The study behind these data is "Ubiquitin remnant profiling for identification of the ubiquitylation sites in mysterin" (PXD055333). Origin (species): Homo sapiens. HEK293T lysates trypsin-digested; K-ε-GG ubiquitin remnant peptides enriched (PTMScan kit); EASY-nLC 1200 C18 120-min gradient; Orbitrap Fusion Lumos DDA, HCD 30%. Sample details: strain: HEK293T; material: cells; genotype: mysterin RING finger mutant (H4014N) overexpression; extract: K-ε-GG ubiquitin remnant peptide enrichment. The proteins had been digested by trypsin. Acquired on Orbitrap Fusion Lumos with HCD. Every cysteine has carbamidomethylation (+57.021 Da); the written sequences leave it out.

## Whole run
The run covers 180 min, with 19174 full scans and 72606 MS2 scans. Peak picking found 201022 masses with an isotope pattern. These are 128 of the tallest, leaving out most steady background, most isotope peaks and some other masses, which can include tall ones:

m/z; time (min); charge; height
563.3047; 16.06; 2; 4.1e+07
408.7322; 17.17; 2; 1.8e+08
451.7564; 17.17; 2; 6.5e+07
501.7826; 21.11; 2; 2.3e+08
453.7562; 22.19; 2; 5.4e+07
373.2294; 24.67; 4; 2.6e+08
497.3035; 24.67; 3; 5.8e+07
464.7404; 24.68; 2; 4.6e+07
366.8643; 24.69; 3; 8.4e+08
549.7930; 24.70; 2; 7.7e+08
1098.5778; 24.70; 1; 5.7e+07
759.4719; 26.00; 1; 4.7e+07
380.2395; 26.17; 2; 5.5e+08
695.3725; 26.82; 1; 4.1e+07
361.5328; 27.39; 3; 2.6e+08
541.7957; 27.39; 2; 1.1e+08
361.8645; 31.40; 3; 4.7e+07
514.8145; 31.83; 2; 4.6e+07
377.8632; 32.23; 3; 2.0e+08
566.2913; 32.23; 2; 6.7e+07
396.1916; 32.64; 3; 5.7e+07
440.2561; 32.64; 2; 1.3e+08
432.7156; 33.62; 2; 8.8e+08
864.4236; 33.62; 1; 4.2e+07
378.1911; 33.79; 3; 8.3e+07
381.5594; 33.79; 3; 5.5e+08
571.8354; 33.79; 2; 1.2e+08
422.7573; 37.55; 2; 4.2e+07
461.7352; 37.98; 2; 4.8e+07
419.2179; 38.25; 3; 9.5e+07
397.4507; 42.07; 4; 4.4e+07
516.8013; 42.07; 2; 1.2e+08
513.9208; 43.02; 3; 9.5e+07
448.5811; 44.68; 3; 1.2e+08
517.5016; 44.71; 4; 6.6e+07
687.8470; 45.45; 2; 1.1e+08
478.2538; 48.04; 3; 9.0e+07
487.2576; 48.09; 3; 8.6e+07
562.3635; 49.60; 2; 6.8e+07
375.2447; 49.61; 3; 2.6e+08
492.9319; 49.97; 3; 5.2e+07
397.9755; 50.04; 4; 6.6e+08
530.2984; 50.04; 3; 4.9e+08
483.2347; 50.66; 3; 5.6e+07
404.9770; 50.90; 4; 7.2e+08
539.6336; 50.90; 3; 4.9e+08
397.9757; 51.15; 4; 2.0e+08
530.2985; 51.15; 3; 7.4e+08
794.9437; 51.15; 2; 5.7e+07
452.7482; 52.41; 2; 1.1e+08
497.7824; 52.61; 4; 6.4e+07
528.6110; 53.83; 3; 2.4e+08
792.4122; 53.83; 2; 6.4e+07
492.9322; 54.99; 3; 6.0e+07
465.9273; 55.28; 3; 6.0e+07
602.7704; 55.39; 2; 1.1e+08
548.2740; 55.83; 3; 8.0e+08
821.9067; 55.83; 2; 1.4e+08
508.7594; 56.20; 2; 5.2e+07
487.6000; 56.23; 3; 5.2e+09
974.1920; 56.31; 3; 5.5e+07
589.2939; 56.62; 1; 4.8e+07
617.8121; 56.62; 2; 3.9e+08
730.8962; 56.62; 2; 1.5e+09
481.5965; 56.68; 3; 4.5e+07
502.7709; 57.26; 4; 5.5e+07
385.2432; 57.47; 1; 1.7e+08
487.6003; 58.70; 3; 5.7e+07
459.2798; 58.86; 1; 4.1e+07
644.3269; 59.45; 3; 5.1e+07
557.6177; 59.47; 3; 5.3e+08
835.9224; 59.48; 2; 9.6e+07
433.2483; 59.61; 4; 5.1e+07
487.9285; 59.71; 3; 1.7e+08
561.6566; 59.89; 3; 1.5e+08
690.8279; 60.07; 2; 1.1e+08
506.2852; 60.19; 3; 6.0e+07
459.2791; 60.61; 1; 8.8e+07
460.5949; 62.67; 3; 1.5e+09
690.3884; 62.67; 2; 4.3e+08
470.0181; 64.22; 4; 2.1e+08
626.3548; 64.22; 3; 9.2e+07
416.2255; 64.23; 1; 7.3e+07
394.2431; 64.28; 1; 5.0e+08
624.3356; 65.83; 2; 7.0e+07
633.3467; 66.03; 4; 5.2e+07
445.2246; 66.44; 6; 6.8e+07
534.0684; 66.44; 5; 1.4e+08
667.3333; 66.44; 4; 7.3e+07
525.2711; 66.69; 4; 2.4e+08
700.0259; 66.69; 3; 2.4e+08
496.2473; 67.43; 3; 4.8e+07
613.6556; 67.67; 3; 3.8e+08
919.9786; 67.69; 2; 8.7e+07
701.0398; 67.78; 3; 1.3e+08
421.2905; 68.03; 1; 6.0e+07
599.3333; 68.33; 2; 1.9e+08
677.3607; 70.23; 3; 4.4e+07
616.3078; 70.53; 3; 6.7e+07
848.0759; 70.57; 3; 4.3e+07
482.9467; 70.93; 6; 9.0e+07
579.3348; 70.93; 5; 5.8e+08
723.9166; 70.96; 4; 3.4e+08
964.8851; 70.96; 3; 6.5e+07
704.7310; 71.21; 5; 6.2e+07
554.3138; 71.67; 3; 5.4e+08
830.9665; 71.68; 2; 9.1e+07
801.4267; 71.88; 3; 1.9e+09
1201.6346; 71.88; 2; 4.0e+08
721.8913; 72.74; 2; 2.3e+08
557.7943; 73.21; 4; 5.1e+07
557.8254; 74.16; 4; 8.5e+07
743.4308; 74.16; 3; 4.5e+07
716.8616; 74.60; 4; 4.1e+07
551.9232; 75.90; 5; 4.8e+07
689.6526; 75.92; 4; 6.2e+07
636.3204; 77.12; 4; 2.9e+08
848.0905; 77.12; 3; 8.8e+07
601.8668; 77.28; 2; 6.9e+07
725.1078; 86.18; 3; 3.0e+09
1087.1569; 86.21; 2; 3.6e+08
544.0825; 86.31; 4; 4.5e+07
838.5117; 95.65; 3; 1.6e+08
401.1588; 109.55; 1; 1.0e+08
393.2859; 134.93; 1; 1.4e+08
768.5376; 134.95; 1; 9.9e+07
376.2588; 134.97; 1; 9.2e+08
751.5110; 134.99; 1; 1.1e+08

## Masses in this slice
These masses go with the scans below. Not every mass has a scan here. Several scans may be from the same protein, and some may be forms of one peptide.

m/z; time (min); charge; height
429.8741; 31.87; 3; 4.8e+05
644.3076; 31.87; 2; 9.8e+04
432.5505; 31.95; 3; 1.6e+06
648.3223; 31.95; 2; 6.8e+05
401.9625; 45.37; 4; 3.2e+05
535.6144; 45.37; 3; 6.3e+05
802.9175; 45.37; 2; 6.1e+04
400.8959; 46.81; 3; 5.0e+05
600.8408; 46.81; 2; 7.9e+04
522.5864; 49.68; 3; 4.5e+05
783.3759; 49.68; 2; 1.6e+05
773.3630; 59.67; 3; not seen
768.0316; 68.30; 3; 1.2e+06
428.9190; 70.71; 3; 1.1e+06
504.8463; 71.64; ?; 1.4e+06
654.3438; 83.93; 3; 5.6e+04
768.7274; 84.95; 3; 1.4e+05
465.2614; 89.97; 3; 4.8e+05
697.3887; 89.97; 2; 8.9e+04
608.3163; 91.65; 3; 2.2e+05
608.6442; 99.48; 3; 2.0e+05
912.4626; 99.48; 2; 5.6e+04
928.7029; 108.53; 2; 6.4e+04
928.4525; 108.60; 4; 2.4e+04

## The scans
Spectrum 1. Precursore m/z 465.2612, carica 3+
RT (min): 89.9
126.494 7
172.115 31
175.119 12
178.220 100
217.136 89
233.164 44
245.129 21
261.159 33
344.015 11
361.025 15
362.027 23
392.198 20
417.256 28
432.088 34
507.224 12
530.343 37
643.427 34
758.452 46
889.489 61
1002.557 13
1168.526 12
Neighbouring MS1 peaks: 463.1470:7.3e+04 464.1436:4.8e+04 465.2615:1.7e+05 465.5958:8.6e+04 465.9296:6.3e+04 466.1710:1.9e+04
Assignments: 175.119: y_1 +R; 417.256: y_2 +K[GG]; 530.343: y_3 +L; 643.427: y_4 +L; 758.452: y_5 +D; 889.489: y_6 +M; 1002.557: y_7 +L; 245.129: b_2 +MI; 392.198: b_3 +F; 217.136: a_2; 233.164: int. IF-28; 261.159: int. IF; 507.224: int. FLMD
Peptide: MIFLMDLLK[GG]R
Conf.: 99%
Source protein: DNA excision repair protein ERCC-6-like (ERCC6L, Q2NKX8)

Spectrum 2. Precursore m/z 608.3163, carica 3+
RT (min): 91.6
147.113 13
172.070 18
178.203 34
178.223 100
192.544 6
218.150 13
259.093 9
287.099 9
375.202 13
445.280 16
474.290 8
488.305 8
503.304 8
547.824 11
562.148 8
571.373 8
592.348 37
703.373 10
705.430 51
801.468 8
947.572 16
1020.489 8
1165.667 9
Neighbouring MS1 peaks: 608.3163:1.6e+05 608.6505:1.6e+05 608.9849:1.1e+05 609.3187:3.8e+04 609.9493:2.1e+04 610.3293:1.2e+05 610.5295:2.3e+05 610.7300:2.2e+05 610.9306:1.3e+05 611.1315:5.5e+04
Assignments: 147.113: y_1 +K; 218.150: y_2 +A; 445.280: y_4 +NL; 592.348: y_5 +F; 705.430: y_6 +L; 947.572: y_7 +K[GG]; 474.290: y_7^2+; 547.824: y_8^2+ +F; 1165.667: y_9 +A; 172.070: b_2 +NG; 287.099: b_3 +D; 703.373: y_11-18^2+; 259.093: int. EE; 375.202: int. LFN
Peptide: NGDLEEAFK[GG]LFNLAK
Conf.: 99%
Source protein: DNA excision repair protein ERCC-6-like (ERCC6L, Q2NKX8)

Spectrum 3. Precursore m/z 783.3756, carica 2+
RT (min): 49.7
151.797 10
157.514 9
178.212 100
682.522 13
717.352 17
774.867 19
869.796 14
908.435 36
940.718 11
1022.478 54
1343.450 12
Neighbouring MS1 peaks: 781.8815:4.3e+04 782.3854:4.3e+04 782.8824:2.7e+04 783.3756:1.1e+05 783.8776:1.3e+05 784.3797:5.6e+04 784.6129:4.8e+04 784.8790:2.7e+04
Assignments: 908.435: y_8; 1022.478: y_9 +N; 774.867: precursor-17^2+
Peptide: EATK[GG]NGDLEEAFK
Conf.: 60%
Not ruled out: anything else, probability 40%
Source protein: DNA excision repair protein ERCC-6-like (ERCC6L, Q2NKX8), if the peptide is right

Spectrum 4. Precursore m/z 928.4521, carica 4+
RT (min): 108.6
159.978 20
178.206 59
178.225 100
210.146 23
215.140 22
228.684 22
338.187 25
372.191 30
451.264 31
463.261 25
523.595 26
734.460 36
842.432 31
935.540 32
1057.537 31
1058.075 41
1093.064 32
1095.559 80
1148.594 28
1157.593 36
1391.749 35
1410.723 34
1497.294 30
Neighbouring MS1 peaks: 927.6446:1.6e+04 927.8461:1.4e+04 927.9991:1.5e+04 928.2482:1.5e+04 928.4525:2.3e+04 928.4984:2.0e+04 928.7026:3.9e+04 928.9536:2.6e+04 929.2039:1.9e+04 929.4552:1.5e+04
Assignments: 338.187: y_2 +YR; 451.264: y_3 +L; 734.460: y_6 +GLL; 935.540: y_8 +NS; 1095.559: y_9 +C; 1410.723: y_12 +TDV; 463.261: b_7^2+; 1391.749: b_11-18; 372.191: int. NSGL
Peptide: IQK[GG]IQEALEELAEQGDDEFTDVCNSGLLLYR
Conf.: 60%
Not ruled out: anything else, probability 40%
Source protein: DNA excision repair protein ERCC-6-like (ERCC6L, Q2NKX8), if the peptide is right

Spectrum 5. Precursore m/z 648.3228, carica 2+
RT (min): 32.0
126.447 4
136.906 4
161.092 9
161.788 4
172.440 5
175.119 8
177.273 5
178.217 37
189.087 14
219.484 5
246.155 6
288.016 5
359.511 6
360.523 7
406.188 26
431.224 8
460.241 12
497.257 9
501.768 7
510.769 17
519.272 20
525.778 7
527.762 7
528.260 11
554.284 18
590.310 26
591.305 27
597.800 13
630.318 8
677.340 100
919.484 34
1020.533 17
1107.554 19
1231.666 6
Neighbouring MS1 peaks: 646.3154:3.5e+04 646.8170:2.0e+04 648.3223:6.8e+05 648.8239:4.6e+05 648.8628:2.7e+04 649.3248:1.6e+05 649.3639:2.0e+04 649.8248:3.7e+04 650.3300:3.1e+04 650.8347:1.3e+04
Assignments: 175.119: y_1 +R; 246.155: y_2 +A; 406.188: y_3 +C; 519.272: y_4 +I; 590.310: y_5 +A; 677.340: y_6 +S; 919.484: y_7 +K[GG]; 460.241: y_7^2+; 1020.533: y_8 +T; 510.769: y_8^2+; 1107.554: y_9 +S; 554.284: y_9^2+; 597.800: y_10^2+ +S; 189.087: b_2 +TS; 501.768: y_8-18^2+; 161.092: a_2; 431.224: int. STK[GG]
Peptide: TSSTK[GG]SAICAR
Conf.: 99%
Source protein: DNA excision repair protein ERCC-6-like (ERCC6L, Q2NKX8)

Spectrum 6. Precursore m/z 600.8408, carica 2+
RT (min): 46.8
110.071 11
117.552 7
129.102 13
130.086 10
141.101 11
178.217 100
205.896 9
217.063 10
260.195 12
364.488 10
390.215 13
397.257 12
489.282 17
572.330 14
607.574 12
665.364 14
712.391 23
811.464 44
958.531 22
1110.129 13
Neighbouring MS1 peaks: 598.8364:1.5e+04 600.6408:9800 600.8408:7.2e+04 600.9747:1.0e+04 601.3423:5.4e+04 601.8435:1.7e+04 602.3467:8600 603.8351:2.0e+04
Assignments: 260.195: y_2 +IK; 397.257: y_3 +H; 712.391: y_6 +SLD; 811.464: y_7 +V; 958.531: y_8 +F; 390.215: b_2 +K[GG]F; 489.282: b_3 +V; 129.102: y_1-18; 130.086: y_1-17; 110.071: immonium H
Peptide: K[GG]FVSLDHIK
Conf.: 99%
Source protein: DNA excision repair protein ERCC-6-like (ERCC6L, Q2NKX8)

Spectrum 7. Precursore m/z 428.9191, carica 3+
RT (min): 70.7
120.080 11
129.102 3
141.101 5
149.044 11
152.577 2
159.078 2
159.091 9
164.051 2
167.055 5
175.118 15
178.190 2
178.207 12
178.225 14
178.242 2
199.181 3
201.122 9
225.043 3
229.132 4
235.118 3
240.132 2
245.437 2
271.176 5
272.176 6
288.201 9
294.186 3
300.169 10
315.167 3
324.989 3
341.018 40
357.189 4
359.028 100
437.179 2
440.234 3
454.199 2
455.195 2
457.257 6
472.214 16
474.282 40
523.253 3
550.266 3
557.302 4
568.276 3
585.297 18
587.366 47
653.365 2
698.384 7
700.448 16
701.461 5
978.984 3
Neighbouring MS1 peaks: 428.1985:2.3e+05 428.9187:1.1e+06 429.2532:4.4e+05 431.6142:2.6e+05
Assignments: 175.118: y_1 +R; 288.201: y_2 +I; 474.282: y_3 +W; 587.366: y_4 +I; 294.186: y_4^2+; 700.448: y_5 +I; 357.189: b_2 +K[GG]N; 472.214: b_3 +D; 585.297: b_4 +L; 698.384: b_5 +I; 271.176: y_2-17; 457.257: y_3-17; 229.132: y_3-17^2+; 454.199: b_3-18; 568.276: b_4-17; 557.302: a_4; 272.176: int. IW-28; 300.169: int. IW; 159.091: immonium W
Peptide: K[GG]NDLIIWIR
Conf.: 99%
Source protein: DNA excision repair protein ERCC-6-like (ERCC6L, Q2NKX8)

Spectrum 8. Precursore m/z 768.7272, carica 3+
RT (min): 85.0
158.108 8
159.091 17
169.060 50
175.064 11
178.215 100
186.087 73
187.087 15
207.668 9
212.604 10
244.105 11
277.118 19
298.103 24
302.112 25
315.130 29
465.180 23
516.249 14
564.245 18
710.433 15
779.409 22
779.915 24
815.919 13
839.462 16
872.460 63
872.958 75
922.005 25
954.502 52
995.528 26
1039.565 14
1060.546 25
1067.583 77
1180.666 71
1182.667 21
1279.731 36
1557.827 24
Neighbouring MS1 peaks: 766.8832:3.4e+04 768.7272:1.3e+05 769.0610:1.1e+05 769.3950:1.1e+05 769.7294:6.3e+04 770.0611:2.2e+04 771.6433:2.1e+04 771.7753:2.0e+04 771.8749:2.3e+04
Assignments: 710.433: y_5; 839.462: y_6 +E; 954.502: y_7 +D; 1067.583: y_8 +L; 1180.666: y_9 +I; 1279.731: y_10 +V; 1557.827: y_12 +DY; 779.409: y_12^2+; 872.460: y_13^2+ +W; 922.005: y_14^2+ +V; 995.528: y_15^2+ +F; 186.087: b_2 +GQ; 315.130: b_3 +E; 169.060: b_2-17; 298.103: b_3-17; 277.118: int. EF; 302.112: int. WD; 465.180: int. WDY; 564.245: int. VWDY; 159.091: immonium W; 779.915: y_12^2+ M+1; 872.958: y_13^2+ M+1
Peptide: GQEFVWDYVILDEAHK[GG]IK
Conf.: 98%
Source protein: DNA excision repair protein ERCC-6-like (ERCC6L, Q2NKX8)

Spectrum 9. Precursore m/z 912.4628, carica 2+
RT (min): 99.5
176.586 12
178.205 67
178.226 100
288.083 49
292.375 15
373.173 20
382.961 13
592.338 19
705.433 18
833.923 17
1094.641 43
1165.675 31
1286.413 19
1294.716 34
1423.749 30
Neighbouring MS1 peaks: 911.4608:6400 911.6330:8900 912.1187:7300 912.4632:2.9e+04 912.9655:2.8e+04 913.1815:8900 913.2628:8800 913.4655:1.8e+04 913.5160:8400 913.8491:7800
Relative to scan 2, the neutral mass is about 0.98 Da heavier. The peaks in common include scan 2's y_5, y_6 and y_9. Moved by the same mass: that scan's b_3 to 288.083.
Assignments: 592.338: y_5; 705.433: y_6 +L; 1094.641: y_8 +FK[GG]; 1165.675: y_9 +A; 1294.716: y_10 +E; 1423.749: y_11 +E; 288.083: b_3 +N[Deamidated]GD
Peptide: N[Deamidated]GDLEEAFK[GG]LFNLAK
Conf.: 90%
Source protein: DNA excision repair protein ERCC-6-like (ERCC6L, Q2NKX8)

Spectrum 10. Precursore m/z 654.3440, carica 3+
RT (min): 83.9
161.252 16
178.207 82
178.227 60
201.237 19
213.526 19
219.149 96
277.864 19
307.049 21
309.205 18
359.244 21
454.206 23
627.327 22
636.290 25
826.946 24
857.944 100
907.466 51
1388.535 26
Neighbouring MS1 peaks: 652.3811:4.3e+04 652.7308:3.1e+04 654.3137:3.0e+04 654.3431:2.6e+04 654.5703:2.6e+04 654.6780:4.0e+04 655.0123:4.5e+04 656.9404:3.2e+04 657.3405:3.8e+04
Assignments: 907.466: y_7; 857.944: y_13^2+; 219.149: a_2
Peptide: FVSLDHIK[GG]ELLM[Oxidation]ETR
Conf.: 60%
Not ruled out: anything else, probability 40%
Source protein: DNA excision repair protein ERCC-6-like (ERCC6L, Q2NKX8), if the peptide is right

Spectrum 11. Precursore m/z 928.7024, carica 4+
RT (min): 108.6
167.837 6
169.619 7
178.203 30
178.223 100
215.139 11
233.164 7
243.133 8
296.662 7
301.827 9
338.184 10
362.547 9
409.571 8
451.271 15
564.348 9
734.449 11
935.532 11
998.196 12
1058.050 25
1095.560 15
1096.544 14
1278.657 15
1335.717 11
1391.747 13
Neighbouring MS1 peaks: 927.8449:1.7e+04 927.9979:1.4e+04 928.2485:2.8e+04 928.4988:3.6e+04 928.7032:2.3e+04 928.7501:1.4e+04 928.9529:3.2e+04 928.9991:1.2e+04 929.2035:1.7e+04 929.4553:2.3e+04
Assignments: 338.184: y_2 +YR; 451.271: y_3 +L; 564.348: y_4 +L; 734.449: y_6 +GL; 935.532: y_8 +NS; 1095.560: y_9 +C; 1278.657: b_10-18; 1391.747: b_11-18
Peptide: IQK[GG]IQEALEELAEQGDDEFTDVCNSGLLLYR selected as M+1
Conf.: 60%
Not ruled out: anything else, probability 40%
Source protein: DNA excision repair protein ERCC-6-like (ERCC6L, Q2NKX8), if the peptide is right

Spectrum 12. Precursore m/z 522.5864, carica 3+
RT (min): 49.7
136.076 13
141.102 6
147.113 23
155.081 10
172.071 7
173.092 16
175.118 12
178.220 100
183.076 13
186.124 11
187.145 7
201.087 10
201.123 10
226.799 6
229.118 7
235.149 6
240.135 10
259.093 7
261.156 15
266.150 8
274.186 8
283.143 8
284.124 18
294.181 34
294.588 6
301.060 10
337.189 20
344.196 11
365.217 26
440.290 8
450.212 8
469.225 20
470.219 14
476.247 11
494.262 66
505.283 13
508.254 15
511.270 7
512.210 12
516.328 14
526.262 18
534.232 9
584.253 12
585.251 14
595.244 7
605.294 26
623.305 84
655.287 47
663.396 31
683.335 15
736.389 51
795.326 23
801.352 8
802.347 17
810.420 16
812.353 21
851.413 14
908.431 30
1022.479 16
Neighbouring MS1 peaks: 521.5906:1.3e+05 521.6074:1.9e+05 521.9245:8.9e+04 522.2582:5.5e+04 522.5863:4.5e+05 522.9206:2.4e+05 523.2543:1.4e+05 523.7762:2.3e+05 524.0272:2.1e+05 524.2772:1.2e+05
Assignments: 147.113: y_1 +K; 294.181: y_2 +F; 365.217: y_3 +A; 494.262: y_4 +E; 623.305: y_5 +E; 736.389: y_6 +L; 851.413: y_7 +D; 908.431: y_8 +G; 1022.479: y_9 +N; 683.335: y_11^2+ +TK[GG]; 201.087: b_2 +EA; 476.247: y_4-18; 605.294: y_5-18; 183.076: b_2-18; 284.124: b_3-18; 526.262: b_4-18; 812.353: b_7-18; 173.092: a_2; 172.071: int. NG; 201.123: int. DL-28; 229.118: int. DL; 259.093: int. EE
Peptide: EATK[GG]NGDLEEAFK
Conf.: 99%
Source protein: DNA excision repair protein ERCC-6-like (ERCC6L, Q2NKX8)

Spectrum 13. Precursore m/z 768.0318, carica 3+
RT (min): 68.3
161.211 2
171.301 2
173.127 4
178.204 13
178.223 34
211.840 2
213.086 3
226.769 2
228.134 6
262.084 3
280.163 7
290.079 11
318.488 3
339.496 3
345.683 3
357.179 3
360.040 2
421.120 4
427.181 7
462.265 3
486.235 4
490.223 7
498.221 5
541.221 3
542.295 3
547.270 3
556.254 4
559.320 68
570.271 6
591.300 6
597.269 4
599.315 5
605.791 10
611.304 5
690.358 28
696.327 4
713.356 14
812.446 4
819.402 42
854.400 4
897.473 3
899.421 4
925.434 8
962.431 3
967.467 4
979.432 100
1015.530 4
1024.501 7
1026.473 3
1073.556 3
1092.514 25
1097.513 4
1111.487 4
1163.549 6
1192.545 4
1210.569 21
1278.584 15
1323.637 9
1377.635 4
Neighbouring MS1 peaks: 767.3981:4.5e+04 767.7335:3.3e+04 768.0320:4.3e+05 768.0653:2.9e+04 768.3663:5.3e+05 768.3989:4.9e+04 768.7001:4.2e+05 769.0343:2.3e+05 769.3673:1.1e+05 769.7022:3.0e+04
Assignments: 462.265: y_4; 559.320: y_5 +P; 280.163: y_5^2+; 690.358: y_6 +M; 345.683: y_6^2+; 819.402: y_7 +E; 979.432: y_8 +C; 490.223: y_8^2+; 1092.514: y_9 +I; 1163.549: y_10 +A; 1278.584: y_11 +D; 1377.635: y_12 +V; 228.134: b_2 +LN; 357.179: b_3 +E; 599.315: b_4 +K[GG]; 713.356: b_5 +N; 925.434: b_7 +PD; 1024.501: b_8 +V; 570.271: b_9^2+ +D; 1210.569: b_10 +A; 605.791: b_10^2+; 1323.637: b_11 +I; 542.295: y_5-17; 696.327: b_5-17; 1192.545: b_10-18; 597.269: b_10-17^2+; 213.086: int. PD; 262.084: int. CE-28; 290.079: int. CE; 421.120: int. CEM; 427.181: int. PDVD; 498.221: int. PDVDA; 611.304: int. PDVDAI
Peptide: LNEK[GG]NPDVDAICEMPSLSR
Conf.: 99%
Source protein: DNA excision repair protein ERCC-6-like (ERCC6L, Q2NKX8)

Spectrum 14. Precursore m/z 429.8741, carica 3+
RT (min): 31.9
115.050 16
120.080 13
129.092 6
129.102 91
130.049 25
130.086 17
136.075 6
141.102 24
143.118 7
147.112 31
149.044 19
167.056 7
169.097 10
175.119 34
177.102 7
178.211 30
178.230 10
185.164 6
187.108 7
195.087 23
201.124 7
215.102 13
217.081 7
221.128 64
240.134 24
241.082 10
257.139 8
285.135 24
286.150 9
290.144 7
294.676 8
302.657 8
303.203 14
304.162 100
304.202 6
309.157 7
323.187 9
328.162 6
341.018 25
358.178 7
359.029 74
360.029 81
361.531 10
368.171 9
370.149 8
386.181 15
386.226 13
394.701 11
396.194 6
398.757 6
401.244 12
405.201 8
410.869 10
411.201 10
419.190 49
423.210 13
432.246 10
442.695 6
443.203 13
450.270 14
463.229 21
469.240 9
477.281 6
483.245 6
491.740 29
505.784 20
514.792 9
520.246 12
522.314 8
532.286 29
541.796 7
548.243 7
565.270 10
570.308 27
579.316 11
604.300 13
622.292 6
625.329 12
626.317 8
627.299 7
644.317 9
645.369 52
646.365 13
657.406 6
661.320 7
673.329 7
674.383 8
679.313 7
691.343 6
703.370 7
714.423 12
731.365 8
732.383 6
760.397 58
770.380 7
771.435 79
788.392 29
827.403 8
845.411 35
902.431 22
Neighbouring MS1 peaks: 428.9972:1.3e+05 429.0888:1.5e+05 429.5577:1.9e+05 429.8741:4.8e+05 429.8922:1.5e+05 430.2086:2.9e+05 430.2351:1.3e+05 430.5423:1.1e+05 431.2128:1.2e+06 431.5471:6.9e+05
Assignments: 175.119: y_1 +R; 304.162: y_2 +E; 419.190: y_3 +D; 661.320: y_4 +K[GG]; 845.411: y_6 +PS; 423.210: y_6^2+; 902.431: y_7 +G; 520.246: y_8^2+ +H; 396.194: y_9^3+ +F; 386.181: b_3 +TFH; 443.203: b_4 +G; 286.150: y_2-18; 827.403: y_6-18; 368.171: b_3-18; 548.243: b_9-18^2+; 221.128: a_2; 120.080: immonium F
Peptide: TFHGPSK[GG]DER
Conf.: 99%
Source protein: DNA excision repair protein ERCC-6-like (ERCC6L, Q2NKX8)

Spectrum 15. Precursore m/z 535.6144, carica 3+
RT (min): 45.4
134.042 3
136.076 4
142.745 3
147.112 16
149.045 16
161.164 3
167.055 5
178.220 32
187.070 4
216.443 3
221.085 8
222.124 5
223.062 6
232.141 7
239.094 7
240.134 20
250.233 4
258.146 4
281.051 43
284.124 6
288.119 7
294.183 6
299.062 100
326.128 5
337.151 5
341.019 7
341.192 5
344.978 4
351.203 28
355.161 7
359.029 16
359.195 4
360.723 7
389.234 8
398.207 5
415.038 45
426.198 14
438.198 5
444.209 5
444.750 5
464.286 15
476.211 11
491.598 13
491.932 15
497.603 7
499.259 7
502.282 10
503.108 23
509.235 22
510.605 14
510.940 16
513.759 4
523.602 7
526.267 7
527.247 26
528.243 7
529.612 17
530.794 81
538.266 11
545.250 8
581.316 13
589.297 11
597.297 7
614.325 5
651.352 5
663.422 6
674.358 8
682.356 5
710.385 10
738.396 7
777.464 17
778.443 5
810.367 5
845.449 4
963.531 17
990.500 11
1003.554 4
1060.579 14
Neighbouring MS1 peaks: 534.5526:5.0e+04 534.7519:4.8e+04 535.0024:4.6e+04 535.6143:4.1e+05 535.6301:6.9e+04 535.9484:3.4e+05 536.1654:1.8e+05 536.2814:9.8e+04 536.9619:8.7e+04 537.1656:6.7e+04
Assignments: 147.112: y_1 +K; 294.183: y_2 +F; 351.203: y_3 +G; 464.286: y_4 +L; 777.464: y_6 +K[GG]A; 389.234: y_6^2+; 963.531: y_8 +GE; 1060.579: y_9 +P; 530.794: y_9^2+; 581.316: y_10^2+ +T; 674.358: y_12^2+ +DA; 738.396: y_13^2+ +K; 258.146: b_2 +EK; 444.209: b_4 +DA; 545.250: b_5 +T; 444.750: y_7-18^2+; 240.134: b_2-18; 355.161: b_3-18; 426.198: b_4-18; 527.247: b_5-18; 810.367: b_8-18; 529.612: precursor-18^3+; 284.124: int. PGE; 288.119: int. DAT; 597.297: int. PGEK[GG]A; 710.385: int. PGEK[GG]AL
Peptide: EKDATPGEK[GG]ALGFK
Conf.: 99%
Source protein: DNA excision repair protein ERCC-6-like (ERCC6L, Q2NKX8)

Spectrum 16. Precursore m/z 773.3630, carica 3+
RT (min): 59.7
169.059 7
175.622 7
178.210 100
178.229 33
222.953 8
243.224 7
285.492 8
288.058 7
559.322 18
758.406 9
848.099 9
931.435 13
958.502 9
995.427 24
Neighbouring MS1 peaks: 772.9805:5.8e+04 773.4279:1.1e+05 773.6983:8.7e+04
Assignments: 559.322: y_5; 995.427: y_8 +CEM[Oxidation]; 931.435: y_8-64
Peptide: LNEK[GG]NPDVDAICEM[Oxidation]PSLSR
Conf.: 60%
Not ruled out: anything else, probability 40%
Source protein: DNA excision repair protein ERCC-6-like (ERCC6L, Q2NKX8), if the peptide is right

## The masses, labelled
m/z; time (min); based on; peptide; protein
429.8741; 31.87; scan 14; TFHGPSK[GG]DER; ERCC6L
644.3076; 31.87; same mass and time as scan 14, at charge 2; TFHGPSK[GG]DER; ERCC6L
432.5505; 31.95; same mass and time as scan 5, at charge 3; TSSTK[GG]SAICAR; ERCC6L
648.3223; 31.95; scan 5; TSSTK[GG]SAICAR; ERCC6L
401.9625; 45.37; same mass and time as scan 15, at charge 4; EKDATPGEK[GG]ALGFK; ERCC6L
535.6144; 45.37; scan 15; EKDATPGEK[GG]ALGFK; ERCC6L
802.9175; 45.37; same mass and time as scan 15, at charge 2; EKDATPGEK[GG]ALGFK; ERCC6L
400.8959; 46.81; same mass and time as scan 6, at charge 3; K[GG]FVSLDHIK; ERCC6L
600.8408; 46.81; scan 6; K[GG]FVSLDHIK; ERCC6L
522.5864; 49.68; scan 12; EATK[GG]NGDLEEAFK; ERCC6L
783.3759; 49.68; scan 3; EATK[GG]NGDLEEAFK (uncertain); ERCC6L, if the peptide is right
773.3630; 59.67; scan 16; LNEK[GG]NPDVDAICEM[Oxidation]PSLSR (uncertain); ERCC6L, if the peptide is right
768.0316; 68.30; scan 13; LNEK[GG]NPDVDAICEMPSLSR; ERCC6L
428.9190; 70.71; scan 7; K[GG]NDLIIWIR; ERCC6L
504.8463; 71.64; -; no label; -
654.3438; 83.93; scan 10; FVSLDHIK[GG]ELLM[Oxidation]ETR (uncertain); ERCC6L, if the peptide is right
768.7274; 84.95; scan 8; GQEFVWDYVILDEAHK[GG]IK; ERCC6L
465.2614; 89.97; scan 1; MIFLMDLLK[GG]R; ERCC6L
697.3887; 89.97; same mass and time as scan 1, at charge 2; MIFLMDLLK[GG]R; ERCC6L
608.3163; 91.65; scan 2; NGDLEEAFK[GG]LFNLAK; ERCC6L
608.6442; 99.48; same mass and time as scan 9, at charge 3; N[Deamidated]GDLEEAFK[GG]LFNLAK; ERCC6L
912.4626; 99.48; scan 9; N[Deamidated]GDLEEAFK[GG]LFNLAK; ERCC6L
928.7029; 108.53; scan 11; IQK[GG]IQEALEELAEQGDDEFTDVCNSGLLLYR selected as M+1 (uncertain); ERCC6L, if the peptide is right
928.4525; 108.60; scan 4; IQK[GG]IQEALEELAEQGDDEFTDVCNSGLLLYR (uncertain); ERCC6L, if the peptide is right

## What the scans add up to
- Scans 1, 2, 5, 6, 7, 8, 9, 12, 13, 14 and 15: 10 peptides of DNA excision repair protein ERCC-6-like (ERCC6L, Q2NKX8). These scans cover residues 30-48, 175-184, 217-245, 299-312, 345-372, 383-391 and 462-471 of its 1250 residues. Scans 3, 4, 10, 11 and 16 may belong here too.